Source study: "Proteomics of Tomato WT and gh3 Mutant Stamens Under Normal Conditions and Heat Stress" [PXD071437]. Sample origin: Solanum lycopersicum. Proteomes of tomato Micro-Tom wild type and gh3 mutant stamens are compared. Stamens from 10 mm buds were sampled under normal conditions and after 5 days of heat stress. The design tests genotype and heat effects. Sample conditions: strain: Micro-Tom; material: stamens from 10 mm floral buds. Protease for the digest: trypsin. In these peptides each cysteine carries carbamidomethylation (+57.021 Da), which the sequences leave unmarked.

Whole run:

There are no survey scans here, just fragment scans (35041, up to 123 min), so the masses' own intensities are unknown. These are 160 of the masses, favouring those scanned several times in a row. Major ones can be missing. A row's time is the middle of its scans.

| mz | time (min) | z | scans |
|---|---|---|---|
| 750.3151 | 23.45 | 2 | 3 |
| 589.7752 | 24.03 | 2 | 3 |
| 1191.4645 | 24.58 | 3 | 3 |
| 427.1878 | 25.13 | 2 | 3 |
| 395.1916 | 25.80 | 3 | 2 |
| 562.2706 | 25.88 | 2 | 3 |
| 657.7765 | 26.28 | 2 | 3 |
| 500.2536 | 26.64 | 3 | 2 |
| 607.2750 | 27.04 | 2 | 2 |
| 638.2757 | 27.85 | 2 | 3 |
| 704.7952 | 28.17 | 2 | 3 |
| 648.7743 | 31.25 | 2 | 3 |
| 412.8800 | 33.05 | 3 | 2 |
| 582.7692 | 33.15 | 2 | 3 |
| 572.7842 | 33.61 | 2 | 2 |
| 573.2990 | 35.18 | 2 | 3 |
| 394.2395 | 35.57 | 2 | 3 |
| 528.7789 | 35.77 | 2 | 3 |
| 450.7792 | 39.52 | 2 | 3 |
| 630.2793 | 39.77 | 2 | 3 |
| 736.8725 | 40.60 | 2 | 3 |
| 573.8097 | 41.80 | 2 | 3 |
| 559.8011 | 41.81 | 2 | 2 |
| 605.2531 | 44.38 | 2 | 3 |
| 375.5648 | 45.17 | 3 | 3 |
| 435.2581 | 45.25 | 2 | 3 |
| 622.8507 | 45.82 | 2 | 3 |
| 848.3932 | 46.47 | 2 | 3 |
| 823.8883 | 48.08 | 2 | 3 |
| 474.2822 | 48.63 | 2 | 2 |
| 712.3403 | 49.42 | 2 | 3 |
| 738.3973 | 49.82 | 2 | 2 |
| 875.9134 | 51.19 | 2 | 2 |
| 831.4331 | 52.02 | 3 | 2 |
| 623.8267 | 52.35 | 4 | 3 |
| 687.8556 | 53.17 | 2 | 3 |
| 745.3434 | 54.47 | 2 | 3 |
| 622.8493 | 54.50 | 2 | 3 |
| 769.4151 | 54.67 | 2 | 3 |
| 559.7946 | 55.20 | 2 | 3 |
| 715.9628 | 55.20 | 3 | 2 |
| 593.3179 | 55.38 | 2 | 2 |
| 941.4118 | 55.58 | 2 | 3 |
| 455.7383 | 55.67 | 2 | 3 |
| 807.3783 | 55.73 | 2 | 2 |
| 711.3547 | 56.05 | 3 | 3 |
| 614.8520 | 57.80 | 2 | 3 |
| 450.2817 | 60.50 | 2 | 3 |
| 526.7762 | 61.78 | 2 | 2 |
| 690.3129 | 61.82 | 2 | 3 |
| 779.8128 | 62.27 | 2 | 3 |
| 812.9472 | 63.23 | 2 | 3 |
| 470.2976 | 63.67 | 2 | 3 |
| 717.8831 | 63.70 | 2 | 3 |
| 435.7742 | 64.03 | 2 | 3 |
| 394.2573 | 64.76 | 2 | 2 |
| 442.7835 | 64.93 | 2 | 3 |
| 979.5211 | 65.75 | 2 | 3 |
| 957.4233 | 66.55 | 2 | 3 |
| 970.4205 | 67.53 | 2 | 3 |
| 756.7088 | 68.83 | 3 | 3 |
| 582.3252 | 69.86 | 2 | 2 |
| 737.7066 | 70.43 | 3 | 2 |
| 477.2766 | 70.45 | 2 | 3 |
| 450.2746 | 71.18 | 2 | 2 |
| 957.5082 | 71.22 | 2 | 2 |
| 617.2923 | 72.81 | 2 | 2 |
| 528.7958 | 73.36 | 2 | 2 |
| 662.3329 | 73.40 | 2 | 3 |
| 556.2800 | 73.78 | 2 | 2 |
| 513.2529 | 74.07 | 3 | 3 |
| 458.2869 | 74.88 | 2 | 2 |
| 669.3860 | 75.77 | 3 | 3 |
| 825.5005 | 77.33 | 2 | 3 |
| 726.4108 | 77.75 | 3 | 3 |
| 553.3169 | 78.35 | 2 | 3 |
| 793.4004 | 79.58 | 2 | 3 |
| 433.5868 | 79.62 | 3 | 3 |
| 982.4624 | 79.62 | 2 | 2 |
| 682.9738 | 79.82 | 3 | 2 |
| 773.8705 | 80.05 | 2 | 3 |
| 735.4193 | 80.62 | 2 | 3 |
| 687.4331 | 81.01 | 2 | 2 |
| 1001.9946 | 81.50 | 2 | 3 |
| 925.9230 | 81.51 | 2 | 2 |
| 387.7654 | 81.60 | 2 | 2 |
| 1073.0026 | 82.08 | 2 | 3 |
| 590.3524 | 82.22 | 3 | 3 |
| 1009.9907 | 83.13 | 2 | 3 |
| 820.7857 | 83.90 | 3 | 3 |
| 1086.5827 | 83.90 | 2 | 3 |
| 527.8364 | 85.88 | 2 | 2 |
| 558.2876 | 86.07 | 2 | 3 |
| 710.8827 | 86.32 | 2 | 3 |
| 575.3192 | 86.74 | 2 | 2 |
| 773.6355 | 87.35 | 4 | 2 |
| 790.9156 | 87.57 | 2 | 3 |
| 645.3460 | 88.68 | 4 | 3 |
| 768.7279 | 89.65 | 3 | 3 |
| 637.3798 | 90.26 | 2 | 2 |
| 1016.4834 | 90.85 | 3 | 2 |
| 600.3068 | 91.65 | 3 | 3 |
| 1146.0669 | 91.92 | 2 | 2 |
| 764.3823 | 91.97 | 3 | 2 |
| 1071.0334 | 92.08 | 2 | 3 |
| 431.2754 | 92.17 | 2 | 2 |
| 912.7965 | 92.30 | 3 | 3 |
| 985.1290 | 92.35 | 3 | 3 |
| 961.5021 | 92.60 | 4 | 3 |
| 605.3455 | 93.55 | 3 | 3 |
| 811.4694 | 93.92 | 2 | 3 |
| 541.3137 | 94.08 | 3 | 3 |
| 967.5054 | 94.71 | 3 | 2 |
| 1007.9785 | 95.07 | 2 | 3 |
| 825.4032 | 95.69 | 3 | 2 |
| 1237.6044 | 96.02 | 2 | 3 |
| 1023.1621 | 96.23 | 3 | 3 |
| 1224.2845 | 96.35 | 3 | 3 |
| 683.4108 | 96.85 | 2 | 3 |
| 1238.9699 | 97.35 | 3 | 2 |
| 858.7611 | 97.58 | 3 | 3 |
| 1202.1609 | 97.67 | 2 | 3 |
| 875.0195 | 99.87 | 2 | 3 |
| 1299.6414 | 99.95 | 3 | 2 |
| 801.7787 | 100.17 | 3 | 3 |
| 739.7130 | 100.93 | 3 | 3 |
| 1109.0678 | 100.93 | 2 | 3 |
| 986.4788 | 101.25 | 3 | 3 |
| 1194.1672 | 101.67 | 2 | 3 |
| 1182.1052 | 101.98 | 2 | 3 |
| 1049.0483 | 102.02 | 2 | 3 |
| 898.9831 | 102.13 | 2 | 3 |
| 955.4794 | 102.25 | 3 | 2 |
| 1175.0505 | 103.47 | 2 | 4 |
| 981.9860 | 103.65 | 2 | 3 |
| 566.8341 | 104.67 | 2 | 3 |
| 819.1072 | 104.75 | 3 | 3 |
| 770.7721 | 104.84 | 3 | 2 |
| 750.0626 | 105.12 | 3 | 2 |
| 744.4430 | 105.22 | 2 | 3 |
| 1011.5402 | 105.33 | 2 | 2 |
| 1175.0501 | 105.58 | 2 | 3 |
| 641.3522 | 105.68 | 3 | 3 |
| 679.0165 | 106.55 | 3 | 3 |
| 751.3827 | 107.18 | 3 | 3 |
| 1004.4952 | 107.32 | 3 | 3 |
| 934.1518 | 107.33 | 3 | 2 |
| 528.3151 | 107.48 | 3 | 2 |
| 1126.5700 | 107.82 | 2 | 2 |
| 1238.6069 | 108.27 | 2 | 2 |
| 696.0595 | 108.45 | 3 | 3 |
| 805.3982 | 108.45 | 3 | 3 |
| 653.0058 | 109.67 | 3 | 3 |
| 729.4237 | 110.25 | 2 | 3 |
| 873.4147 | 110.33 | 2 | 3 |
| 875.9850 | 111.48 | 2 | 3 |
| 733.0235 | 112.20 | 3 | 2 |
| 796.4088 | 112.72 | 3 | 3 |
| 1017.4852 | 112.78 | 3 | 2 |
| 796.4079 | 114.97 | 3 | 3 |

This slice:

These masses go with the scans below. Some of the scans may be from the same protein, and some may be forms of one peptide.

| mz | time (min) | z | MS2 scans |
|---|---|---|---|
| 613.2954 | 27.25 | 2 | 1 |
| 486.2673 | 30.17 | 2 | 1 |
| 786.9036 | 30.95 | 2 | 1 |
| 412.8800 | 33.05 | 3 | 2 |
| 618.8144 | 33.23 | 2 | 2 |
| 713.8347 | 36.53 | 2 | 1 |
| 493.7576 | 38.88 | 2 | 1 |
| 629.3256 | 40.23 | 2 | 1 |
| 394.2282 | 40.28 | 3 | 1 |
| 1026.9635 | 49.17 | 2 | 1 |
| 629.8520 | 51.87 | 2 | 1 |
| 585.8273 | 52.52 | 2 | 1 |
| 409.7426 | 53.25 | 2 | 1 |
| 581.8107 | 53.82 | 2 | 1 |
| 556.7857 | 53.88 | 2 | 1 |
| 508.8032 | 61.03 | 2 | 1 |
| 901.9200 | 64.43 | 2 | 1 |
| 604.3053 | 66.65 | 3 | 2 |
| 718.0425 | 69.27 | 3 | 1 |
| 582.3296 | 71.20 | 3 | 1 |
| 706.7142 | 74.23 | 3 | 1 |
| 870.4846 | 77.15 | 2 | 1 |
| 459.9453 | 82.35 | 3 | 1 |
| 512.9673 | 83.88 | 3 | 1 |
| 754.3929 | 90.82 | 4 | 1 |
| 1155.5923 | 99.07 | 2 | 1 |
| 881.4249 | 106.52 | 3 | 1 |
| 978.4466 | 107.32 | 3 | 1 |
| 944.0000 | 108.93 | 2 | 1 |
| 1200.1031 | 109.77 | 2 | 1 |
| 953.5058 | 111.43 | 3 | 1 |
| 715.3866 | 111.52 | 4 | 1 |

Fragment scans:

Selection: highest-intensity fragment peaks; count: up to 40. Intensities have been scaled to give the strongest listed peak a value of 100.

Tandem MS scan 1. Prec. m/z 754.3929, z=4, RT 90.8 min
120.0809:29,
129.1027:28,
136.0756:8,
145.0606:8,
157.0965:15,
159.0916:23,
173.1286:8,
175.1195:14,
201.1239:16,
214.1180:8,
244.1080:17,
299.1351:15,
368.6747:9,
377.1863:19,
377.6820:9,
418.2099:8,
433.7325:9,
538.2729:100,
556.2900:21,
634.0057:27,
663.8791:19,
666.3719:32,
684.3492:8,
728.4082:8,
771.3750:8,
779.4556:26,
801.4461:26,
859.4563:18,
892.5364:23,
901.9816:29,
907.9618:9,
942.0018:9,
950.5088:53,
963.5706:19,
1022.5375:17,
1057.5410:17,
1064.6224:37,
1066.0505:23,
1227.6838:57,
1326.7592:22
Putative peptide: WGVNVQSLSGSPSNFQVYTALLKPHER (99%)
Assigned peaks:
120.0809:29 = Imm-F,
129.1027:28 = int GV-CO,
136.0756:8 = Imm-Y,
145.0606:8 = int SG,
157.0965:15 = int GV,
159.0916:23 = Imm-W,
173.1286:8 = int SL-CO,
175.1195:14 = y1,
201.1239:16 = int SL,
214.1180:8 = int VN,
244.1080:17 = b2,
299.1351:15 = int PSN,
368.6747:9 = unknown,
377.1863:19 = unknown,
377.6820:9 = unknown,
418.2099:8 = unknown,
433.7325:9 = unknown,
538.2729:100 = y4,
556.2900:21 = b5,
634.0057:27 = y16³⁺,
663.8791:19 = y11²⁺,
666.3719:32 = y5,
684.3492:8 = b6,
728.4082:8 = unknown,
771.3750:8 = b7,
779.4556:26 = y6,
801.4461:26 = y13²⁺,
859.4563:18 = unknown,
892.5364:23 = y7,
901.9816:29 = y15²⁺,
907.9618:9 = unknown,
942.0018:9 = y16-NH3²⁺,
950.5088:53 = y16²⁺,
963.5706:19 = y8,
1022.5375:17 = y18²⁺,
1057.5410:17 = y19-NH3²⁺,
1064.6224:37 = y9,
1066.0505:23 = y19²⁺,
1227.6838:57 = y10,
1326.7592:22 = y11

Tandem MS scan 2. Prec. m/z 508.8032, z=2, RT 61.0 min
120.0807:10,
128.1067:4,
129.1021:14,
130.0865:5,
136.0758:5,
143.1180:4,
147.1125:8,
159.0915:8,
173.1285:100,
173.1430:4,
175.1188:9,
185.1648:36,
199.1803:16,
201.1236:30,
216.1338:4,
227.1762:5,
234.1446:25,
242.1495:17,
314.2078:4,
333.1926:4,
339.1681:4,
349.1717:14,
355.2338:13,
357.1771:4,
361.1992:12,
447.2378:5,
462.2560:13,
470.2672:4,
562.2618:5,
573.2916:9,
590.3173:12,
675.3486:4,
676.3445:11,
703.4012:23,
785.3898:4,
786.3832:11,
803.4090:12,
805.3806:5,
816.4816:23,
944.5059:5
Putative peptide: SIILQIDSK (99%)
Assigned peaks:
120.0807:10 = unknown,
128.1067:4 = unknown,
129.1021:14 = y1-H2O,
130.0865:5 = y1-NH3,
136.0758:5 = unknown,
143.1180:4 = unknown,
147.1125:8 = y1,
159.0915:8 = unknown,
173.1285:100 = a2,
173.1430:4 = unknown,
175.1188:9 = unknown,
185.1648:36 = unknown,
199.1803:16 = int II-CO,
201.1236:30 = b2,
216.1338:4 = y2-H2O,
227.1762:5 = int II,
234.1446:25 = y2,
242.1495:17 = int LQ,
314.2078:4 = b3,
333.1926:4 = unknown,
339.1681:4 = unknown,
349.1717:14 = y3,
355.2338:13 = int ILQ,
357.1771:4 = int QID,
361.1992:12 = unknown,
447.2378:5 = unknown,
462.2560:13 = y4,
470.2672:4 = unknown,
562.2618:5 = unknown,
573.2916:9 = y5-NH3,
590.3173:12 = y5,
675.3486:4 = unknown,
676.3445:11 = unknown,
703.4012:23 = y6,
785.3898:4 = unknown,
786.3832:11 = unknown,
803.4090:12 = unknown,
805.3806:5 = unknown,
816.4816:23 = y7,
944.5059:5 = unknown

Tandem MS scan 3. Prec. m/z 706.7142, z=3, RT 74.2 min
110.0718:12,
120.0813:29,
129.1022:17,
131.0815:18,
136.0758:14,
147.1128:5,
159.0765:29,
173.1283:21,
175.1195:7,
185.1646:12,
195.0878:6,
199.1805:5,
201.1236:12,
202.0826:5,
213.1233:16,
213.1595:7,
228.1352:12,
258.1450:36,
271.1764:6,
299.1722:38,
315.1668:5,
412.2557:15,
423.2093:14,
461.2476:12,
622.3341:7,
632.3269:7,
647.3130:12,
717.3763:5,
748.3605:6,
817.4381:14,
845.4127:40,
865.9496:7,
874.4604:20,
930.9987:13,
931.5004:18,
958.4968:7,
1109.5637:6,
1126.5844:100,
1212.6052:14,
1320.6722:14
Putative peptide: SAVLNSLLGHPALPTGEGGATR (50%); SAVLNSLIGHPALPTGEGGATR (50%)
Assigned peaks (top candidate):
110.0718:12 = Imm-H,
120.0813:29 = unknown,
129.1022:17 = unknown,
131.0815:18 = a2,
136.0758:14 = unknown,
147.1128:5 = unknown,
159.0765:29 = b2,
173.1283:21 = int SL-CO,
175.1195:7 = y1,
185.1646:12 = int VL-CO,
195.0878:6 = int GH,
199.1805:5 = unknown,
201.1236:12 = int SL,
202.0826:5 = int NS,
213.1233:16 = unknown,
213.1595:7 = int VL,
228.1352:12 = int LN,
258.1450:36 = b3,
271.1764:6 = unknown,
299.1722:38 = unknown,
315.1668:5 = int LNS,
412.2557:15 = unknown,
423.2093:14 = y9²⁺,
461.2476:12 = y5,
622.3341:7 = unknown,
632.3269:7 = y13²⁺,
647.3130:12 = y7,
717.3763:5 = y15²⁺,
748.3605:6 = y8,
817.4381:14 = y17²⁺,
845.4127:40 = y9,
865.9496:7 = y18-NH3²⁺,
874.4604:20 = y18²⁺,
930.9987:13 = y19²⁺,
931.5004:18 = y19²⁺ iso1,
958.4968:7 = y10,
1109.5637:6 = y12-NH3,
1126.5844:100 = y12,
1212.6052:14 = unknown,
1320.6722:14 = y14

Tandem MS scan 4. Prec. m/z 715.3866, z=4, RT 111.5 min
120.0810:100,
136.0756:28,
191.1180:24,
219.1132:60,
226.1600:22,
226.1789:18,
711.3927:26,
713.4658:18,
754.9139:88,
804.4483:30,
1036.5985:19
Putative peptide: FAESLLAAGYDLVSGGTENHLVLVNLR (60%); another sequence or form (40%)
Assigned peaks:
120.0810:100 = Imm-F,
136.0756:28 = Imm-Y,
191.1180:24 = a2,
219.1132:60 = b2,
226.1600:22 = unknown,
226.1789:18 = unknown,
711.3927:26 = y13²⁺,
713.4658:18 = y6,
754.9139:88 = y14²⁺,
804.4483:30 = y15²⁺,
1036.5985:19 = unknown

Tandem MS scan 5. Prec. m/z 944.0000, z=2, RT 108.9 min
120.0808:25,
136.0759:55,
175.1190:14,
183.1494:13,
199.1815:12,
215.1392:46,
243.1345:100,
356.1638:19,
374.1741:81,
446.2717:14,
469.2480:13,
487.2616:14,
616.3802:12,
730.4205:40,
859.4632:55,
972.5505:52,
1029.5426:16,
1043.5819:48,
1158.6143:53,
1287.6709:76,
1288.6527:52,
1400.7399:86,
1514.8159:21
Putative peptide: ELMILEDALENGLTGIR (99%)
Assigned peaks:
120.0808:25 = unknown,
136.0759:55 = unknown,
175.1190:14 = y1,
183.1494:13 = unknown,
199.1815:12 = unknown,
215.1392:46 = a2,
243.1345:100 = b2,
356.1638:19 = b3-H2O,
374.1741:81 = b3,
446.2717:14 = y4,
469.2480:13 = b4-H2O,
487.2616:14 = b4,
616.3802:12 = y6,
730.4205:40 = y7,
859.4632:55 = y8,
972.5505:52 = y9,
1029.5426:16 = unknown,
1043.5819:48 = y10,
1158.6143:53 = y11,
1287.6709:76 = y12,
1288.6527:52 = unknown,
1400.7399:86 = y13,
1514.8159:21 = unknown

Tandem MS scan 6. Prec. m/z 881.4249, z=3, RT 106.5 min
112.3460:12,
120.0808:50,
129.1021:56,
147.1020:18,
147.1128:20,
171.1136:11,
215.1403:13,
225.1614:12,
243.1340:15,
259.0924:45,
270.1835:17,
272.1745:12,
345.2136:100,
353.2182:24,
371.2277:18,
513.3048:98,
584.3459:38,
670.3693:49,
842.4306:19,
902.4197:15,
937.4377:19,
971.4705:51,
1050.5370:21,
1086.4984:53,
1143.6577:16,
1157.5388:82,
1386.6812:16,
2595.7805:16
Putative peptide: GVITLEECILEEVADEEEAPAPTK (90%)
Assigned peaks:
112.3460:12 = unknown,
120.0808:50 = unknown,
129.1021:56 = a2,
147.1020:18 = unknown,
147.1128:20 = y1,
171.1136:11 = int VA,
215.1403:13 = int IT,
225.1614:12 = unknown,
243.1340:15 = int LE,
259.0924:45 = int EE,
270.1835:17 = b3,
272.1745:12 = unknown,
345.2136:100 = y3,
353.2182:24 = b4-H2O,
371.2277:18 = b4,
513.3048:98 = y5,
584.3459:38 = y6,
670.3693:49 = unknown,
842.4306:19 = y8,
902.4197:15 = b8,
937.4377:19 = unknown,
971.4705:51 = y9,
1050.5370:21 = unknown,
1086.4984:53 = y10,
1143.6577:16 = unknown,
1157.5388:82 = y11,
1386.6812:16 = b12,
2595.7805:16 = unknown

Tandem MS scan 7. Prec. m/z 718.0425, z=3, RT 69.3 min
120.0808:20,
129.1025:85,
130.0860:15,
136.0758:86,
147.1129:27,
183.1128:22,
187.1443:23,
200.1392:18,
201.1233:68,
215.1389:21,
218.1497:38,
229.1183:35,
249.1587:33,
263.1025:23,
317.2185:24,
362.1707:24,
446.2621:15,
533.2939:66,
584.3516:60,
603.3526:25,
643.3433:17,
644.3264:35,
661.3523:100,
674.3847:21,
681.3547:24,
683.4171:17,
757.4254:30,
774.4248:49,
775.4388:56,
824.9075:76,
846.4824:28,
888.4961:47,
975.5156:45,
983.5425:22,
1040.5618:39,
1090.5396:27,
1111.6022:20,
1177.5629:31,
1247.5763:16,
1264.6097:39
Putative peptide: LKDFVATLSSDSNIQSEVAK (99%)
Assigned peaks:
120.0808:20 = Imm-F,
129.1025:85 = y1-H2O,
130.0860:15 = y1-NH3,
136.0758:86 = unknown,
147.1129:27 = y1,
183.1128:22 = unknown,
187.1443:23 = int TL-CO,
200.1392:18 = y2-H2O,
201.1233:68 = y2-NH3,
215.1389:21 = int TL,
218.1497:38 = y2,
229.1183:35 = unknown,
249.1587:33 = unknown,
263.1025:23 = int DF,
317.2185:24 = y3,
362.1707:24 = int DFV,
446.2621:15 = y4,
533.2939:66 = y5,
584.3516:60 = unknown,
603.3526:25 = b5,
643.3433:17 = y6-H2O,
644.3264:35 = y6-NH3,
661.3523:100 = y6,
674.3847:21 = b6,
681.3547:24 = unknown,
683.4171:17 = unknown,
757.4254:30 = b7-H2O,
774.4248:49 = y7,
775.4388:56 = b7,
824.9075:76 = y16²⁺,
846.4824:28 = unknown,
888.4961:47 = y8,
975.5156:45 = y9,
983.5425:22 = unknown,
1040.5618:39 = unknown,
1090.5396:27 = y10,
1111.6022:20 = unknown,
1177.5629:31 = y11,
1247.5763:16 = y12-NH3,
1264.6097:39 = y12
Probably mixed in: EVYITGESYAGHYVPQLAR (3+), giving 229.1183: b2, 584.3516: y5, 683.4171: y6, 846.4824: y7, 983.5425: y8, 1040.5618: y9, 1111.6022: y10

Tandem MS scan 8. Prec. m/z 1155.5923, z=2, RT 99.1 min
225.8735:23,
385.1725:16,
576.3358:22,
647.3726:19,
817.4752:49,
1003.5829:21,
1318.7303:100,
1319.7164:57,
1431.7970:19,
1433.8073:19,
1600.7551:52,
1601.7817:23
Putative peptide: LGETEDSFISDLSVGLATSQIK (90%)
Assigned peaks:
225.8735:23 = unknown,
385.1725:16 = unknown,
576.3358:22 = y5,
647.3726:19 = y6,
817.4752:49 = y8,
1003.5829:21 = y10,
1318.7303:100 = y13,
1319.7164:57 = unknown,
1431.7970:19 = y14,
1433.8073:19 = unknown,
1600.7551:52 = unknown,
1601.7817:23 = unknown

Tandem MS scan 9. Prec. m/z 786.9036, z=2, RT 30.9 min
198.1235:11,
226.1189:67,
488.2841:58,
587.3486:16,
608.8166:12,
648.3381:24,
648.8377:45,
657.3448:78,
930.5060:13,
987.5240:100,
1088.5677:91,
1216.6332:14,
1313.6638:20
Putative peptide: ATSPQTGSQQVGGNLK (90%)
Assigned peaks:
198.1235:11 = int PQ-CO,
226.1189:67 = int PQ,
488.2841:58 = y5,
587.3486:16 = y6,
608.8166:12 = y12²⁺,
648.3381:24 = y13-H2O²⁺,
648.8377:45 = y13-NH3²⁺,
657.3448:78 = y13²⁺,
930.5060:13 = y9,
987.5240:100 = y10,
1088.5677:91 = y11,
1216.6332:14 = y12,
1313.6638:20 = y13

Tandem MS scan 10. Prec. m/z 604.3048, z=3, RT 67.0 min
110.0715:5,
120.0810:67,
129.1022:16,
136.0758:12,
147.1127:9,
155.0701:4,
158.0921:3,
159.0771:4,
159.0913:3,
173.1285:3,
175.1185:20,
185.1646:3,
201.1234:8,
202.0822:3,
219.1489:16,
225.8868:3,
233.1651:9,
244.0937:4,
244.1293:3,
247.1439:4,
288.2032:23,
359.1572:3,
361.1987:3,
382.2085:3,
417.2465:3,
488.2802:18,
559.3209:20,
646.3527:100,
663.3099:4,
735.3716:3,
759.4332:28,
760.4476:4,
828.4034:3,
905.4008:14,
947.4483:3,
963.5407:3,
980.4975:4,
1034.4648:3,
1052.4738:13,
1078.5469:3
Putative peptide: unidentified

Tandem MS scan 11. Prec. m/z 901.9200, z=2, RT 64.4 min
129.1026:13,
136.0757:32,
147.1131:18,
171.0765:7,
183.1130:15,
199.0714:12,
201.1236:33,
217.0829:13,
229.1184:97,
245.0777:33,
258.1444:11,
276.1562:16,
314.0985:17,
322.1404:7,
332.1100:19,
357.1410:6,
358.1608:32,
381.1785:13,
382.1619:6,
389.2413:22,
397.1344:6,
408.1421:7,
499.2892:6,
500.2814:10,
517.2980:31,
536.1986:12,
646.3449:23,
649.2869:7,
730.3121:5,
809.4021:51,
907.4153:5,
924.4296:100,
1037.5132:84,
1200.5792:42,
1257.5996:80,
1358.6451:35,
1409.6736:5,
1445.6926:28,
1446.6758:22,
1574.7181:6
Putative peptide: LDESTGYIDYEQLEK (99%)
Assigned peaks:
129.1026:13 = y1-H2O,
136.0757:32 = Imm-Y,
147.1131:18 = y1,
171.0765:7 = unknown,
183.1130:15 = unknown,
199.0714:12 = int ES-H2O,
201.1236:33 = a2,
217.0829:13 = int ES,
229.1184:97 = b2,
245.0777:33 = int DE,
258.1444:11 = y2-H2O,
276.1562:16 = y2,
314.0985:17 = int DES-H2O,
322.1404:7 = int TGY,
332.1100:19 = int DES,
357.1410:6 = unknown,
358.1608:32 = b3,
381.1785:13 = unknown,
382.1619:6 = unknown,
389.2413:22 = y3,
397.1344:6 = unknown,
408.1421:7 = int DYE,
499.2892:6 = y4-H2O,
500.2814:10 = unknown,
517.2980:31 = y4,
536.1986:12 = int DYEQ,
646.3449:23 = y5,
649.2869:7 = unknown,
730.3121:5 = unknown,
809.4021:51 = y6,
907.4153:5 = unknown,
924.4296:100 = y7,
1037.5132:84 = y8,
1200.5792:42 = y9,
1257.5996:80 = y10,
1358.6451:35 = y11,
1409.6736:5 = unknown,
1445.6926:28 = y12,
1446.6758:22 = unknown,
1574.7181:6 = y13

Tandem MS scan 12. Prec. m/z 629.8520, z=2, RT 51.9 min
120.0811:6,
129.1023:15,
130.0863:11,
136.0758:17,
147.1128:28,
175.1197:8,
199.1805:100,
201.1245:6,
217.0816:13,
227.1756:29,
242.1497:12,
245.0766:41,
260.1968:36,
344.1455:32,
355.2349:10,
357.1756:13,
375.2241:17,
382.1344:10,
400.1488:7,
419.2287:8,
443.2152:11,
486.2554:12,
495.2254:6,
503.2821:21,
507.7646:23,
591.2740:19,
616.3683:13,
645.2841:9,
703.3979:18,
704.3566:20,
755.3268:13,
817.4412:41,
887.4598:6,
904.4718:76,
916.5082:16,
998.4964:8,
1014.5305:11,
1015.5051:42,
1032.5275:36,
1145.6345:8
Putative peptide: LLQSNSLQDIK (99%)
Assigned peaks:
120.0811:6 = unknown,
129.1023:15 = y1-H2O,
130.0863:11 = y1-NH3,
136.0758:17 = unknown,
147.1128:28 = y1,
175.1197:8 = unknown,
199.1805:100 = a2,
201.1245:6 = int SL,
217.0816:13 = unknown,
227.1756:29 = b2,
242.1497:12 = int LQ,
245.0766:41 = unknown,
260.1968:36 = y2,
344.1455:32 = unknown,
355.2349:10 = b3,
357.1756:13 = int LQD,
375.2241:17 = y3,
382.1344:10 = unknown,
400.1488:7 = unknown,
419.2287:8 = unknown,
443.2152:11 = unknown,
486.2554:12 = y4-NH3,
495.2254:6 = unknown,
503.2821:21 = y4,
507.7646:23 = y9-H2O²⁺,
591.2740:19 = unknown,
616.3683:13 = y5,
645.2841:9 = unknown,
703.3979:18 = y6,
704.3566:20 = unknown,
755.3268:13 = unknown,
817.4412:41 = y7,
887.4598:6 = unknown,
904.4718:76 = y8,
916.5082:16 = unknown,
998.4964:8 = unknown,
1014.5305:11 = y9-H2O,
1015.5051:42 = y9-NH3,
1032.5275:36 = y9,
1145.6345:8 = unknown

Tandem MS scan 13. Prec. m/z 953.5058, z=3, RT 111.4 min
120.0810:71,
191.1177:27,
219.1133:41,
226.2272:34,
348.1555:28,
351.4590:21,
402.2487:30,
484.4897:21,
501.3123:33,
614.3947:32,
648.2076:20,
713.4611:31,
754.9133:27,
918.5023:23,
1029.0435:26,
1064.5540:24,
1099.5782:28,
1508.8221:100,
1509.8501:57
Putative peptide: FAESLLAAGYDLVSGGTENHLVLVNLR (90%)
Assigned peaks:
120.0810:71 = Imm-F,
191.1177:27 = a2,
219.1133:41 = b2,
226.2272:34 = unknown,
348.1555:28 = b3,
351.4590:21 = unknown,
402.2487:30 = y3,
484.4897:21 = unknown,
501.3123:33 = y4,
614.3947:32 = y5,
648.2076:20 = unknown,
713.4611:31 = y6,
754.9133:27 = y14²⁺,
918.5023:23 = y17²⁺,
1029.0435:26 = unknown,
1064.5540:24 = unknown,
1099.5782:28 = y21²⁺,
1508.8221:100 = y14,
1509.8501:57 = unknown

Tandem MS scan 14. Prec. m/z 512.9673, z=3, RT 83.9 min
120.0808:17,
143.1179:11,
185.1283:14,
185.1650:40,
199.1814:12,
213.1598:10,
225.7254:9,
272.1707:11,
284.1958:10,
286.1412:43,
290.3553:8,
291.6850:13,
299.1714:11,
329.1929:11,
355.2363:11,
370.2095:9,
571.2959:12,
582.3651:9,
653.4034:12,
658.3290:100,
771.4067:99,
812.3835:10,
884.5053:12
Putative peptide: VLAAVQALLSNQGPR (99%)
Assigned peaks:
120.0808:17 = unknown,
143.1179:11 = unknown,
185.1283:14 = int LA,
185.1650:40 = a2,
199.1814:12 = unknown,
213.1598:10 = b2,
225.7254:9 = unknown,
272.1707:11 = y2,
284.1958:10 = b3,
286.1412:43 = unknown,
290.3553:8 = unknown,
291.6850:13 = unknown,
299.1714:11 = int AVQ,
329.1929:11 = y3,
355.2363:11 = b4,
370.2095:9 = int AAVQ,
571.2959:12 = y5,
582.3651:9 = b6,
653.4034:12 = b7,
658.3290:100 = y6,
771.4067:99 = y7,
812.3835:10 = unknown,
884.5053:12 = y8

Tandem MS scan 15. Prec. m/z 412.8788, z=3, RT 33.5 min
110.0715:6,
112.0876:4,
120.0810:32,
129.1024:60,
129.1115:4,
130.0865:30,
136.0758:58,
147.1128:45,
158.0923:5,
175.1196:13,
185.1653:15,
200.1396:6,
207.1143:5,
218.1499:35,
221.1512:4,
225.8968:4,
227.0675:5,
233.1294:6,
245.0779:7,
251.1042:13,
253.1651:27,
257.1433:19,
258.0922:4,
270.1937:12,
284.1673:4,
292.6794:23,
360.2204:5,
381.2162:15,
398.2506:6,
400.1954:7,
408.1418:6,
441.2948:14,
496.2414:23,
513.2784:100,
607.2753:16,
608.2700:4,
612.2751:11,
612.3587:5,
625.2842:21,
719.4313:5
Putative peptide: LRQDVEDYAK (99%)
Assigned peaks:
110.0715:6 = unknown,
112.0876:4 = Imm-R-NH3,
120.0810:32 = unknown,
129.1024:60 = y1-H2O,
129.1115:4 = unknown,
130.0865:30 = y1-NH3,
136.0758:58 = Imm-Y,
147.1128:45 = y1,
158.0923:5 = unknown,
175.1196:13 = unknown,
185.1653:15 = unknown,
200.1396:6 = y2-H2O,
207.1143:5 = unknown,
218.1499:35 = y2,
221.1512:4 = unknown,
225.8968:4 = unknown,
227.0675:5 = int ED-H2O,
233.1294:6 = unknown,
245.0779:7 = int ED,
251.1042:13 = unknown,
253.1651:27 = b2-NH3,
257.1433:19 = b4²⁺,
258.0922:4 = unknown,
270.1937:12 = b2,
284.1673:4 = unknown,
292.6794:23 = unknown,
360.2204:5 = unknown,
381.2162:15 = y3,
398.2506:6 = b3,
400.1954:7 = int RQD,
408.1418:6 = int EDY,
441.2948:14 = unknown,
496.2414:23 = y4,
513.2784:100 = b4,
607.2753:16 = y5-H2O,
608.2700:4 = unknown,
612.2751:11 = unknown,
612.3587:5 = unknown,
625.2842:21 = y5,
719.4313:5 = unknown

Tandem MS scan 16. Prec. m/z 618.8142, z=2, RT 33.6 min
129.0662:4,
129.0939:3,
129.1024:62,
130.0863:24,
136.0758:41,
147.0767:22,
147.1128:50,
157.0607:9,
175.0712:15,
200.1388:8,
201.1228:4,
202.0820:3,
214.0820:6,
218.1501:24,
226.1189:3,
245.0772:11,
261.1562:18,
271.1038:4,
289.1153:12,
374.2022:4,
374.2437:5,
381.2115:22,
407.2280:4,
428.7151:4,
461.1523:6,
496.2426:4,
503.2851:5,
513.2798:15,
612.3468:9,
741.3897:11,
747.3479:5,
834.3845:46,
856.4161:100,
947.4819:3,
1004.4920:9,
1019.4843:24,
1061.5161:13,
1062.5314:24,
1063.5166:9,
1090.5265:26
The same neutral mass as scan 15, in a different charge state and at about the same time. Recurring here: scan 15's b4, y1, y2, y3 and y4.
Putative peptide: LRQDVEDYAK (99%)
Assigned peaks:
129.0662:4 = unknown,
129.0939:3 = unknown,
129.1024:62 = y1-H2O,
130.0863:24 = y1-NH3,
136.0758:41 = Imm-Y,
147.0767:22 = unknown,
147.1128:50 = y1,
157.0607:9 = unknown,
175.0712:15 = unknown,
200.1388:8 = y2-H2O,
201.1228:4 = y2-NH3,
202.0820:3 = unknown,
214.0820:6 = unknown,
218.1501:24 = y2,
226.1189:3 = unknown,
245.0772:11 = int ED,
261.1562:18 = unknown,
271.1038:4 = unknown,
289.1153:12 = unknown,
374.2022:4 = unknown,
374.2437:5 = unknown,
381.2115:22 = y3,
407.2280:4 = unknown,
428.7151:4 = b7²⁺,
461.1523:6 = unknown,
496.2426:4 = y4,
503.2851:5 = unknown,
513.2798:15 = b4,
612.3468:9 = b5,
741.3897:11 = b6,
747.3479:5 = unknown,
834.3845:46 = unknown,
856.4161:100 = b7,
947.4819:3 = unknown,
1004.4920:9 = unknown,
1019.4843:24 = b8,
1061.5161:13 = unknown,
1062.5314:24 = unknown,
1063.5166:9 = unknown,
1090.5265:26 = b9
Probably mixed in: SSGGLSEDEINK (2+), giving 175.0712: b2, 261.1562: y2, 289.1153: b4, 503.2851: y4, 747.3479: y6, 834.3845: y7, 1004.4920: y9, 1061.5161: y10

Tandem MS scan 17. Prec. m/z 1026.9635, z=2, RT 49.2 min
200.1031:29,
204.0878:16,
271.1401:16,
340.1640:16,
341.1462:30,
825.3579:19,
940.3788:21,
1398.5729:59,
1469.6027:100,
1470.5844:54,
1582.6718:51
Putative peptide: QAASLLADEDVDENSSSSSK (90%)
Assigned peaks:
200.1031:29 = b2,
204.0878:16 = unknown,
271.1401:16 = b3,
340.1640:16 = b4-H2O,
341.1462:30 = b4-NH3,
825.3579:19 = y8,
940.3788:21 = y9,
1398.5729:59 = unknown,
1469.6027:100 = unknown,
1470.5844:54 = unknown,
1582.6718:51 = y15

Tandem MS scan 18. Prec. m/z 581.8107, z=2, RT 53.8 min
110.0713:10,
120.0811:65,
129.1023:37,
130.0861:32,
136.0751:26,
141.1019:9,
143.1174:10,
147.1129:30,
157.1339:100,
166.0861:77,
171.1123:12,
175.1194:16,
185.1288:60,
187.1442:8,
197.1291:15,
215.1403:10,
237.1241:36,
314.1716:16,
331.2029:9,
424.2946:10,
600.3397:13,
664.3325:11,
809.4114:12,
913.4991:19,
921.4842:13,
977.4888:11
Putative peptide: none found

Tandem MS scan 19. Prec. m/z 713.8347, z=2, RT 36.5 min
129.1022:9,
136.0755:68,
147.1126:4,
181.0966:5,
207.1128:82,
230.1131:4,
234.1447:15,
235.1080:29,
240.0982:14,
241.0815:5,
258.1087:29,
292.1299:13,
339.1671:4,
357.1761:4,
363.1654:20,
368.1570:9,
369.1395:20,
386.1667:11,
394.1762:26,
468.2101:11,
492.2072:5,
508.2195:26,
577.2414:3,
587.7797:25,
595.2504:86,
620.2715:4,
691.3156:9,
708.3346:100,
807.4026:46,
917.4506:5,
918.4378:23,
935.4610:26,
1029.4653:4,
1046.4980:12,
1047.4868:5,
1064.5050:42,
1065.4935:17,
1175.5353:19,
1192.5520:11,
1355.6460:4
Putative peptide: AYQEQVLSNCSK (99%)
Assigned peaks:
129.1022:9 = y1-H2O,
136.0755:68 = Imm-Y,
147.1126:4 = y1,
181.0966:5 = unknown,
207.1128:82 = a2,
230.1131:4 = int QE-CO,
234.1447:15 = y2,
235.1080:29 = b2,
240.0982:14 = int QE-H2O,
241.0815:5 = unknown,
258.1087:29 = int QE,
292.1299:13 = int YQ,
339.1671:4 = int EQV-H2O,
357.1761:4 = int EQV,
363.1654:20 = b3,
368.1570:9 = int QEQ-H2O,
369.1395:20 = unknown,
386.1667:11 = int QEQ,
394.1762:26 = y3,
468.2101:11 = unknown,
492.2072:5 = b4,
508.2195:26 = y4,
577.2414:3 = y5-H2O,
587.7797:25 = y10-H2O²⁺,
595.2504:86 = y5,
620.2715:4 = b5,
691.3156:9 = unknown,
708.3346:100 = y6,
807.4026:46 = y7,
917.4506:5 = y8-H2O,
918.4378:23 = y8-NH3,
935.4610:26 = y8,
1029.4653:4 = unknown,
1046.4980:12 = y9-H2O,
1047.4868:5 = y9-NH3,
1064.5050:42 = y9,
1065.4935:17 = unknown,
1175.5353:19 = unknown,
1192.5520:11 = y10,
1355.6460:4 = unknown

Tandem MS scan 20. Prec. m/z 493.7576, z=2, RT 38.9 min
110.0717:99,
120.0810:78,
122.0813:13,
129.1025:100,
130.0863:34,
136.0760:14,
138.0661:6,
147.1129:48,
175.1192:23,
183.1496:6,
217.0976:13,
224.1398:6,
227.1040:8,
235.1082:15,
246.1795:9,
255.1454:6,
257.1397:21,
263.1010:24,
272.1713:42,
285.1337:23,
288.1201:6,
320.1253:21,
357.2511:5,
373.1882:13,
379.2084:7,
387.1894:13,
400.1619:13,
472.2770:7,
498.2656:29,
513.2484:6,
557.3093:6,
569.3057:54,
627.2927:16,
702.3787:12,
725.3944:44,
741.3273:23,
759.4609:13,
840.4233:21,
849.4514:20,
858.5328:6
Putative peptide: HFDINNVK (99%)
Assigned peaks:
110.0717:99 = Imm-H,
120.0810:78 = Imm-F,
122.0813:13 = unknown,
129.1025:100 = y1-H2O,
130.0863:34 = y1-NH3,
136.0760:14 = unknown,
138.0661:6 = unknown,
147.1129:48 = y1,
175.1192:23 = unknown,
183.1496:6 = unknown,
217.0976:13 = unknown,
224.1398:6 = unknown,
227.1040:8 = unknown,
235.1082:15 = unknown,
246.1795:9 = y2,
255.1454:6 = unknown,
257.1397:21 = a2,
263.1010:24 = unknown,
272.1713:42 = unknown,
285.1337:23 = b2,
288.1201:6 = unknown,
320.1253:21 = unknown,
357.2511:5 = unknown,
373.1882:13 = unknown,
379.2084:7 = unknown,
387.1894:13 = unknown,
400.1619:13 = b3,
472.2770:7 = unknown,
498.2656:29 = unknown,
513.2484:6 = b4,
557.3093:6 = unknown,
569.3057:54 = unknown,
627.2927:16 = b5,
702.3787:12 = y6,
725.3944:44 = unknown,
741.3273:23 = b6,
759.4609:13 = unknown,
840.4233:21 = unknown,
849.4514:20 = y7,
858.5328:6 = unknown
Probably mixed in: FDGVAPEPR (2+), giving 175.1192: y1, 263.1010: b2, 272.1713: y2, 320.1253: b3, 498.2656: y4, 569.3057: y5, 725.3944: y7, 840.4233: y8

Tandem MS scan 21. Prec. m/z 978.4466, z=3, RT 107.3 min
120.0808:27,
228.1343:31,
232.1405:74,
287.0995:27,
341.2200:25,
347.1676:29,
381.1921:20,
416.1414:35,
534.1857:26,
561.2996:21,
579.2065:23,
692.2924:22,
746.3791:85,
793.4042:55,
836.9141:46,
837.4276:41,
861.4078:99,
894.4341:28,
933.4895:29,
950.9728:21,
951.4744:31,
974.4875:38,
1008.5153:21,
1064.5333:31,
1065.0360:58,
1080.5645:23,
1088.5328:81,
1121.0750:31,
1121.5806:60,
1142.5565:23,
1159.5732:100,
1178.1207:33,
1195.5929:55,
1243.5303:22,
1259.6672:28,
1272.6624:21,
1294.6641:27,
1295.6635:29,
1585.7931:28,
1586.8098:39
Putative peptide: no reliable match

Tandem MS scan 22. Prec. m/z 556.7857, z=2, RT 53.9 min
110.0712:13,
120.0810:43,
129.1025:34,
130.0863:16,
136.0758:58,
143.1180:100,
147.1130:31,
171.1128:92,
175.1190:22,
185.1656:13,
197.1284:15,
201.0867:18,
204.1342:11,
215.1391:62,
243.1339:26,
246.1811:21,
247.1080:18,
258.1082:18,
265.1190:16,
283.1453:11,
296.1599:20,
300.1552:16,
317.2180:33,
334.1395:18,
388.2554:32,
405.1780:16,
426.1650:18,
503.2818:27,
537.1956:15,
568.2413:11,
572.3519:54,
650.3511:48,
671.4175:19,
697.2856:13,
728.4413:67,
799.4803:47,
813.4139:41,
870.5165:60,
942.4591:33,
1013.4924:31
Putative peptide: VAEYFDAAVK (99%)
Assigned peaks:
110.0712:13 = unknown,
120.0810:43 = Imm-F,
129.1025:34 = y1-H2O,
130.0863:16 = y1-NH3,
136.0758:58 = Imm-Y,
143.1180:100 = a2,
147.1130:31 = y1,
171.1128:92 = b2,
175.1190:22 = unknown,
185.1656:13 = unknown,
197.1284:15 = unknown,
201.0867:18 = int AE,
204.1342:11 = unknown,
215.1391:62 = unknown,
243.1339:26 = unknown,
246.1811:21 = y2,
247.1080:18 = unknown,
258.1082:18 = int DAA,
265.1190:16 = unknown,
283.1453:11 = unknown,
296.1599:20 = unknown,
300.1552:16 = b3,
317.2180:33 = y3,
334.1395:18 = int FDA,
388.2554:32 = y4,
405.1780:16 = int FDAA,
426.1650:18 = int YFD,
503.2818:27 = y5,
537.1956:15 = unknown,
568.2413:11 = unknown,
572.3519:54 = unknown,
650.3511:48 = y6,
671.4175:19 = unknown,
697.2856:13 = unknown,
728.4413:67 = unknown,
799.4803:47 = unknown,
813.4139:41 = y7,
870.5165:60 = unknown,
942.4591:33 = y8,
1013.4924:31 = y9
Probably mixed in: ELAAGVAQVVR (2+), giving 175.1190: y1, 243.1339: b2, 572.3519: y5, 671.4175: y6, 728.4413: y7, 799.4803: y8, 870.5165: y9

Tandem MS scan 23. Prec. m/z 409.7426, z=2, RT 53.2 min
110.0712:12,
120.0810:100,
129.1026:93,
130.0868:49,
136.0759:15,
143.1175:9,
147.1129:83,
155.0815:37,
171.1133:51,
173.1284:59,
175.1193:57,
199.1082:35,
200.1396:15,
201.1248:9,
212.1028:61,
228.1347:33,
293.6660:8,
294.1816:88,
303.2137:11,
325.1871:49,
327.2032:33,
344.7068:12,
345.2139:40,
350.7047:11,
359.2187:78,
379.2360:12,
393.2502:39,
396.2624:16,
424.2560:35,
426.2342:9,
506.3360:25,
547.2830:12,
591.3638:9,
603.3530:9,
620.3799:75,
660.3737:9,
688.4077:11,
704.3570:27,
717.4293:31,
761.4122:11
Putative peptide: TPNLVFK (99%)
Assigned peaks:
110.0712:12 = unknown,
120.0810:100 = Imm-F,
129.1026:93 = y1-H2O,
130.0868:49 = y1-NH3,
136.0759:15 = unknown,
143.1175:9 = unknown,
147.1129:83 = y1,
155.0815:37 = unknown,
171.1133:51 = a2,
173.1284:59 = unknown,
175.1193:57 = unknown,
199.1082:35 = b2,
200.1396:15 = int NL-CO,
201.1248:9 = unknown,
212.1028:61 = int PN,
228.1347:33 = int NL,
293.6660:8 = unknown,
294.1816:88 = y2,
303.2137:11 = unknown,
325.1871:49 = int PNL,
327.2032:33 = int NLV,
344.7068:12 = unknown,
345.2139:40 = unknown,
350.7047:11 = y6-NH3²⁺,
359.2187:78 = y6²⁺,
379.2360:12 = unknown,
393.2502:39 = y3,
396.2624:16 = unknown,
424.2560:35 = int PNLV,
426.2342:9 = b4,
506.3360:25 = y4,
547.2830:12 = unknown,
591.3638:9 = unknown,
603.3530:9 = y5-NH3,
620.3799:75 = y5,
660.3737:9 = unknown,
688.4077:11 = unknown,
704.3570:27 = unknown,
717.4293:31 = y6,
761.4122:11 = unknown

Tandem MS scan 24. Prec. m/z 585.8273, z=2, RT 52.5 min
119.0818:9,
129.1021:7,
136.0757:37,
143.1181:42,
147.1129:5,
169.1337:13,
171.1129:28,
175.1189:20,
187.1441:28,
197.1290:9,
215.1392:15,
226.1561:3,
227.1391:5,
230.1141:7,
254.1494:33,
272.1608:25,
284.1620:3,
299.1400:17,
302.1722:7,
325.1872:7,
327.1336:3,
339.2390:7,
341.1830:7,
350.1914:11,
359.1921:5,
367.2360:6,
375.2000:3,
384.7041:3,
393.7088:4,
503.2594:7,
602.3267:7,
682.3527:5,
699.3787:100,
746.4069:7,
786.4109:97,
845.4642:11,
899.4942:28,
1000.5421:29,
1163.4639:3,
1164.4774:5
Putative peptide: GITLSPVQAER (99%)
Assigned peaks:
119.0818:9 = unknown,
129.1021:7 = unknown,
136.0757:37 = unknown,
143.1181:42 = a2,
147.1129:5 = unknown,
169.1337:13 = int PV-CO,
171.1129:28 = b2,
175.1189:20 = y1,
187.1441:28 = int IT-CO,
197.1290:9 = int PV,
215.1392:15 = int IT,
226.1561:3 = unknown,
227.1391:5 = unknown,
230.1141:7 = unknown,
254.1494:33 = b3-H2O,
272.1608:25 = b3,
284.1620:3 = int SPV,
299.1400:17 = unknown,
302.1722:7 = int TLS,
325.1872:7 = int PVQ,
327.1336:3 = unknown,
339.2390:7 = unknown,
341.1830:7 = unknown,
350.1914:11 = y6²⁺,
359.1921:5 = unknown,
367.2360:6 = b4-H2O,
375.2000:3 = y3,
384.7041:3 = y7-H2O²⁺,
393.7088:4 = y7²⁺,
503.2594:7 = y4,
602.3267:7 = y5,
682.3527:5 = y6-NH3,
699.3787:100 = y6,
746.4069:7 = unknown,
786.4109:97 = y7,
845.4642:11 = unknown,
899.4942:28 = y8,
1000.5421:29 = y9,
1163.4639:3 = unknown,
1164.4774:5 = unknown

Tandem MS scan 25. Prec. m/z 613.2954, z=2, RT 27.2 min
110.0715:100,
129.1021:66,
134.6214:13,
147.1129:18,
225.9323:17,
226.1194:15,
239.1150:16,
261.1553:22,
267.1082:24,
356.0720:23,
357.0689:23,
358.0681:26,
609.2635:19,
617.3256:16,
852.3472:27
Putative peptide: HENLDNEINK (99%)
Assigned peaks:
110.0715:100 = Imm-H,
129.1021:66 = y1-H2O,
134.6214:13 = unknown,
147.1129:18 = y1,
225.9323:17 = unknown,
226.1194:15 = unknown,
239.1150:16 = a2,
261.1553:22 = y2,
267.1082:24 = b2,
356.0720:23 = unknown,
357.0689:23 = unknown,
358.0681:26 = unknown,
609.2635:19 = b5,
617.3256:16 = y5,
852.3472:27 = b7

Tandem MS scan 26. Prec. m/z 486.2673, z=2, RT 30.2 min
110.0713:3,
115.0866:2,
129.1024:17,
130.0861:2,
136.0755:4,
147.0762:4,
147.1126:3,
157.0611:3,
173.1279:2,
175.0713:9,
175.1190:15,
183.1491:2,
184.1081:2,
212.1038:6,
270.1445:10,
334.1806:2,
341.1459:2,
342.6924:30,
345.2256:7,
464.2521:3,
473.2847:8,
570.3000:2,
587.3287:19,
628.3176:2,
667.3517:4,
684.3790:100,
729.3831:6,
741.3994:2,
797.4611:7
Putative peptide: SSLPNQAVR (99%)
Assigned peaks:
110.0713:3 = unknown,
115.0866:2 = unknown,
129.1024:17 = unknown,
130.0861:2 = unknown,
136.0755:4 = unknown,
147.0762:4 = a2,
147.1126:3 = unknown,
157.0611:3 = b2-H2O,
173.1279:2 = unknown,
175.0713:9 = b2,
175.1190:15 = y1,
183.1491:2 = unknown,
184.1081:2 = int PN-CO,
212.1038:6 = int PN,
270.1445:10 = b3-H2O,
334.1806:2 = y6-NH3²⁺,
341.1459:2 = unknown,
342.6924:30 = y6²⁺,
345.2256:7 = y3,
464.2521:3 = unknown,
473.2847:8 = y4,
570.3000:2 = y5-NH3,
587.3287:19 = y5,
628.3176:2 = unknown,
667.3517:4 = y6-NH3,
684.3790:100 = y6,
729.3831:6 = unknown,
741.3994:2 = unknown,
797.4611:7 = y7

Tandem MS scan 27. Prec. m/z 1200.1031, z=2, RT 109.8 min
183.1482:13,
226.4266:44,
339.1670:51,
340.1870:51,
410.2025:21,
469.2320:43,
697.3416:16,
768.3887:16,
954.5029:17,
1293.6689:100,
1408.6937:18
Putative peptide: [Gln->pyro-Glu]-QLNAPLEEIDPEIADIIEHEK (90%)
Assigned peaks:
183.1482:13 = unknown,
226.4266:44 = unknown,
339.1670:51 = b3,
340.1870:51 = int PLE,
410.2025:21 = b4,
469.2320:43 = int PLEE,
697.3416:16 = int PLEEID,
768.3887:16 = unknown,
954.5029:17 = unknown,
1293.6689:100 = y11,
1408.6937:18 = y12

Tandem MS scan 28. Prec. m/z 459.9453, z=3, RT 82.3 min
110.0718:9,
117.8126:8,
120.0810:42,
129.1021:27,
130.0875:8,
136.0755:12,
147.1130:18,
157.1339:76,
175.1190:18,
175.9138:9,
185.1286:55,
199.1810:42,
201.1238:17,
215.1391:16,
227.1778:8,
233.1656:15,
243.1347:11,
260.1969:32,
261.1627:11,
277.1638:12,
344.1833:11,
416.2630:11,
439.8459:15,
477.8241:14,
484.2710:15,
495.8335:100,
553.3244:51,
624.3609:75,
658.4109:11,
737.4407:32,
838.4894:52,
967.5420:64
Putative peptide: LALIETLAHQIR (99%)
Assigned peaks:
110.0718:9 = Imm-H,
117.8126:8 = unknown,
120.0810:42 = unknown,
129.1021:27 = unknown,
130.0875:8 = unknown,
136.0755:12 = unknown,
147.1130:18 = unknown,
157.1339:76 = a2,
175.1190:18 = y1,
175.9138:9 = unknown,
185.1286:55 = b2,
199.1810:42 = int LI-CO,
201.1238:17 = unknown,
215.1391:16 = int TL,
227.1778:8 = int LI,
233.1656:15 = unknown,
243.1347:11 = int IE,
260.1969:32 = unknown,
261.1627:11 = unknown,
277.1638:12 = y4²⁺,
344.1833:11 = int IET,
416.2630:11 = y3,
439.8459:15 = unknown,
477.8241:14 = unknown,
484.2710:15 = y8²⁺,
495.8335:100 = unknown,
553.3244:51 = y4,
624.3609:75 = y5,
658.4109:11 = unknown,
737.4407:32 = y6,
838.4894:52 = y7,
967.5420:64 = y8

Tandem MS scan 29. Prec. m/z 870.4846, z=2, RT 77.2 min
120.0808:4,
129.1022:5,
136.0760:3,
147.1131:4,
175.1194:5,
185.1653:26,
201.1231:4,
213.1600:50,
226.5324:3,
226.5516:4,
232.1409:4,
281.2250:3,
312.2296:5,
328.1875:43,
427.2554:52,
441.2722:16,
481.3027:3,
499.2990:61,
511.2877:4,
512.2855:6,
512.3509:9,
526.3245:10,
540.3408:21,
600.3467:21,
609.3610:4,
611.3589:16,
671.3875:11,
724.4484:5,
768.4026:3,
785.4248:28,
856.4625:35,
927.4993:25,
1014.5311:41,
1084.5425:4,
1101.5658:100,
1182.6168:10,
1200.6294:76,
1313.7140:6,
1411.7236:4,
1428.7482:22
Putative peptide: VLVDIVSSAANATPGLGR (99%)
Assigned peaks:
120.0808:4 = unknown,
129.1022:5 = unknown,
136.0760:3 = unknown,
147.1131:4 = unknown,
175.1194:5 = y1,
185.1653:26 = a2,
201.1231:4 = unknown,
213.1600:50 = b2,
226.5324:3 = unknown,
226.5516:4 = unknown,
232.1409:4 = y2,
281.2250:3 = unknown,
312.2296:5 = b3,
328.1875:43 = int LVD,
427.2554:52 = b4,
441.2722:16 = int LVDI,
481.3027:3 = unknown,
499.2990:61 = y5,
511.2877:4 = unknown,
512.2855:6 = unknown,
512.3509:9 = unknown,
526.3245:10 = unknown,
540.3408:21 = b5,
600.3467:21 = y6,
609.3610:4 = unknown,
611.3589:16 = unknown,
671.3875:11 = y7,
724.4484:5 = unknown,
768.4026:3 = y8-NH3,
785.4248:28 = y8,
856.4625:35 = y9,
927.4993:25 = y10,
1014.5311:41 = y11,
1084.5425:4 = y12-NH3,
1101.5658:100 = y12,
1182.6168:10 = y13-H2O,
1200.6294:76 = y13,
1313.7140:6 = y14,
1411.7236:4 = y15-NH3,
1428.7482:22 = y15

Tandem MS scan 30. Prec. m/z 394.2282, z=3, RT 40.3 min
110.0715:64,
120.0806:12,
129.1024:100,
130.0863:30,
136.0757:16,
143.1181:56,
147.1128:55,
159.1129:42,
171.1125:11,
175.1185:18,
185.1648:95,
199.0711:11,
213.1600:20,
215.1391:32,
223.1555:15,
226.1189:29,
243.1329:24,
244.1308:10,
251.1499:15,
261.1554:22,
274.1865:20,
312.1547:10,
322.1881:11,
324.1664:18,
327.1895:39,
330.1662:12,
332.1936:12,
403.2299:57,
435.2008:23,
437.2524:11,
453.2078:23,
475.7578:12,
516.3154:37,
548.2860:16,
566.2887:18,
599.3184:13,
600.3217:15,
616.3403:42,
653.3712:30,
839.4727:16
Putative peptide: VLESVHIAANK (99%)
Assigned peaks:
110.0715:64 = Imm-H,
120.0806:12 = unknown,
129.1024:100 = y1-H2O,
130.0863:30 = y1-NH3,
136.0757:16 = unknown,
143.1181:56 = unknown,
147.1128:55 = y1,
159.1129:42 = unknown,
171.1125:11 = unknown,
175.1185:18 = unknown,
185.1648:95 = a2,
199.0711:11 = unknown,
213.1600:20 = b2,
215.1391:32 = int LE-CO,
223.1555:15 = int HI-CO,
226.1189:29 = unknown,
243.1329:24 = int LE,
244.1308:10 = y2-NH3,
251.1499:15 = int HI,
261.1554:22 = y2,
274.1865:20 = unknown,
312.1547:10 = int LES-H2O,
322.1881:11 = int HIA,
324.1664:18 = int SVH,
327.1895:39 = y6²⁺,
330.1662:12 = int LES,
332.1936:12 = y3,
403.2299:57 = y4,
435.2008:23 = unknown,
437.2524:11 = int SVHI,
453.2078:23 = int ESVH,
475.7578:12 = y9-H2O²⁺,
516.3154:37 = y5,
548.2860:16 = unknown,
566.2887:18 = unknown,
599.3184:13 = unknown,
600.3217:15 = unknown,
616.3403:42 = unknown,
653.3712:30 = y6,
839.4727:16 = y8

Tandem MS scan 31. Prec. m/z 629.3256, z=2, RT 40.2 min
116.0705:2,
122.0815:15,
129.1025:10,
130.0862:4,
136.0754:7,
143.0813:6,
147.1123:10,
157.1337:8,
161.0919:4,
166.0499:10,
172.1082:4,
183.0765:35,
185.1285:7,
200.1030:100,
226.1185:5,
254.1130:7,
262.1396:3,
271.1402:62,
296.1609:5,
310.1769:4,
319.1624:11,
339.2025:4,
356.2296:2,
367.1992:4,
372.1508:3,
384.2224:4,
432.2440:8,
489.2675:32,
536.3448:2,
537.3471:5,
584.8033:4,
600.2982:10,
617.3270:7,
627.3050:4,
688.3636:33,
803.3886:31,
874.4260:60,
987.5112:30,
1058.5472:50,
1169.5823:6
Putative peptide: AQALADAQGLGDK (99%)
Assigned peaks:
116.0705:2 = unknown,
122.0815:15 = unknown,
129.1025:10 = y1-H2O,
130.0862:4 = y1-NH3,
136.0754:7 = unknown,
143.0813:6 = unknown,
147.1123:10 = y1,
157.1337:8 = int AL-CO,
161.0919:4 = unknown,
166.0499:10 = unknown,
172.1082:4 = a2,
183.0765:35 = b2-NH3,
185.1285:7 = int AL,
200.1030:100 = b2,
226.1185:5 = unknown,
254.1130:7 = b3-NH3,
262.1396:3 = y2,
271.1402:62 = b3,
296.1609:5 = unknown,
310.1769:4 = unknown,
319.1624:11 = y3,
339.2025:4 = unknown,
356.2296:2 = a4,
367.1992:4 = b4-NH3,
372.1508:3 = int DAQG,
384.2224:4 = b4,
432.2440:8 = y4,
489.2675:32 = y5,
536.3448:2 = unknown,
537.3471:5 = unknown,
584.8033:4 = y12-H2O²⁺,
600.2982:10 = y6-NH3,
617.3270:7 = y6,
627.3050:4 = unknown,
688.3636:33 = y7,
803.3886:31 = y8,
874.4260:60 = y9,
987.5112:30 = y10,
1058.5472:50 = y11,
1169.5823:6 = y12-NH3

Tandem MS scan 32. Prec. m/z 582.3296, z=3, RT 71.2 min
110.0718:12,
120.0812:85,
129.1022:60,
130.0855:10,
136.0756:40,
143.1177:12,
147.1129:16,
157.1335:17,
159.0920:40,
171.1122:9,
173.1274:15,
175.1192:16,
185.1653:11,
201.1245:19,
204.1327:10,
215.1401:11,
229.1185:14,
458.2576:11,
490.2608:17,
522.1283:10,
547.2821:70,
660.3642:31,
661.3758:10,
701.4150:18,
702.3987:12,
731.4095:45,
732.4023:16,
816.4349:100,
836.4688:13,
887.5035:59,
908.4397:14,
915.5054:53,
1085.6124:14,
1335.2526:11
Putative peptide: RPSTFLNVVAIGGTGAGK (99%)
Assigned peaks:
110.0718:12 = unknown,
120.0812:85 = Imm-F,
129.1022:60 = y1-H2O,
130.0855:10 = y1-NH3,
136.0756:40 = unknown,
143.1177:12 = int VA-CO,
147.1129:16 = y1,
157.1335:17 = unknown,
159.0920:40 = unknown,
171.1122:9 = int VA,
173.1274:15 = unknown,
175.1192:16 = unknown,
185.1653:11 = unknown,
201.1245:19 = unknown,
204.1327:10 = y2,
215.1401:11 = unknown,
229.1185:14 = unknown,
458.2576:11 = b8²⁺,
490.2608:17 = y6,
522.1283:10 = unknown,
547.2821:70 = y7,
660.3642:31 = y8,
661.3758:10 = unknown,
701.4150:18 = unknown,
702.3987:12 = b6,
731.4095:45 = y9,
732.4023:16 = unknown,
816.4349:100 = b7,
836.4688:13 = unknown,
887.5035:59 = unknown,
908.4397:14 = unknown,
915.5054:53 = b8,
1085.6124:14 = b10,
1335.2526:11 = unknown

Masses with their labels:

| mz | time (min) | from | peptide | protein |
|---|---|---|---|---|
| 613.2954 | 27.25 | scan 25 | HENLDNEINK | Uncharacterized protein (A0A3Q7HRG2) |
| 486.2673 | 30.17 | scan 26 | SSLPNQAVR | Serine hydroxymethyltransferase (A0A3Q7G863) |
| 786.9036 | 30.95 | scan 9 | ATSPQTGSQQVGGNLK | dynamin GTPase (A0A3Q7IVH1) |
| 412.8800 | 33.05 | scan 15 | LRQDVEDYAK | Serine hydroxymethyltransferase (A0A3Q7G863) |
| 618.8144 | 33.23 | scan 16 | LRQDVEDYAK | Serine hydroxymethyltransferase (A0A3Q7G863) |
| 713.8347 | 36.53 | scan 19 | AYQEQVLSNCSK | Serine hydroxymethyltransferase (A0A3Q7G863) |
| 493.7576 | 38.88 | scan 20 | HFDINNVK | dynamin GTPase (A0A3Q7IVH1) |
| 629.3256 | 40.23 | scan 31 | AQALADAQGLGDK | Methyltransferase type 11 domain-containing protein (A0A3Q7HRN3) |
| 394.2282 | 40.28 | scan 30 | VLESVHIAANK | Serine hydroxymethyltransferase (A0A3Q7G863) |
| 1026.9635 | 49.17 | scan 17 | QAASLLADEDVDENSSSSSK | dynamin GTPase (A0A3Q7IVH1) |
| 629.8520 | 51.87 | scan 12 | LLQSNSLQDIK | Methyltransferase type 11 domain-containing protein (A0A3Q7HRN3) |
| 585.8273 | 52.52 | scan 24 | GITLSPVQAER | Methyltransferase type 11 domain-containing protein (A0A3Q7HRN3) |
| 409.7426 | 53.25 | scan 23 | TPNLVFK | dynamin GTPase (A0A3Q7IVH1) |
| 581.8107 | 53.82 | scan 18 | unknown | - |
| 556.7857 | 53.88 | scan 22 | VAEYFDAAVK | Serine hydroxymethyltransferase (A0A3Q7G863) |
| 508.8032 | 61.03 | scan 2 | SIILQIDSK | dynamin GTPase (A0A3Q7IVH1) |
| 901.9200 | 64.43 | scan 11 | LDESTGYIDYEQLEK | Serine hydroxymethyltransferase (A0A3Q7G863) |
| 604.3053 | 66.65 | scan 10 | unknown | - |
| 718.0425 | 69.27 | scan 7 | LKDFVATLSSDSNIQSEVAK | Serine hydroxymethyltransferase (A0A3Q7G863) |
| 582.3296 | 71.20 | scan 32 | RPSTFLNVVAIGGTGAGK | dynamin GTPase (A0A3Q7IVH1) |
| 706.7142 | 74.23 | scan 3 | SAVLNSLLGHPALPTGEGGATR (I or L uncertain) | dynamin GTPase (A0A3Q7IVH1) |
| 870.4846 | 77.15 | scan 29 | VLVDIVSSAANATPGLGR | dynamin GTPase (A0A3Q7IVH1) |
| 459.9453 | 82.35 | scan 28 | LALIETLAHQIR | dynamin GTPase (A0A3Q7IVH1) |
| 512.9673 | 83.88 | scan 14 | VLAAVQALLSNQGPR | dynamin GTPase (A0A3Q7IVH1) |
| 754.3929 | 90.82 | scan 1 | WGVNVQSLSGSPSNFQVYTALLKPHER | Serine hydroxymethyltransferase (A0A3Q7G863) |
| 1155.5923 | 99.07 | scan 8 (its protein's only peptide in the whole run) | LGETEDSFISDLSVGLATSQIK | phosphopyruvate hydratase (A0A3Q7HXE6) (rests on one peptide) |
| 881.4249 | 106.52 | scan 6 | GVITLEECILEEVADEEEAPAPTK | dynamin GTPase (A0A3Q7IVH1) |
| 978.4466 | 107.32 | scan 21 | unknown | - |
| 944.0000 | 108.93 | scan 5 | ELMILEDALENGLTGIR | Uncharacterized protein (A0A3Q7HRG2) |
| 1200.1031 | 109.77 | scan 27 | [Gln->pyro-Glu]-QLNAPLEEIDPEIADIIEHEK | Serine hydroxymethyltransferase (A0A3Q7G863) |
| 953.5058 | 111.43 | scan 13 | FAESLLAAGYDLVSGGTENHLVLVNLR | Serine hydroxymethyltransferase (A0A3Q7G863) |
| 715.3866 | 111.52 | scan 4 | FAESLLAAGYDLVSGGTENHLVLVNLR (uncertain) | Serine hydroxymethyltransferase (A0A3Q7G863), if the peptide is right |

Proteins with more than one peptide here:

- Scans 1, 7, 11, 13, 15, 16, 19, 22, 26, 27 and 30: 10 peptides of Serine hydroxymethyltransferase (LOC101264818, A0A3Q7G863). These scans cover residues 30-38, 50-70, 140-166, 203-217, 354-392, 404-414, 449-458 and 472-501 of its 517 residues. Scan 4 may belong here too.
- Scans 2, 3, 6, 9, 14, 17, 20, 23, 28, 29 and 32: 11 peptides of dynamin GTPase (LOC101256548, A0A3Q7IVH1). These scans cover residues 16-75, 92-100, 215-229, 286-297, 385-392, 437-454, 533-548, 618-641 and 656-662 of its 919 residues.
- Scans 5 and 25: 2 peptides of Uncharacterized protein (A0A3Q7HRG2). These scans cover residues 76-85 and 112-128 of its 204 residues.
- Scans 12, 24 and 31: 3 peptides of Methyltransferase type 11 domain-containing protein (A0A3Q7HRN3). These scans cover residues 223-246 and 342-352 of its 417 residues.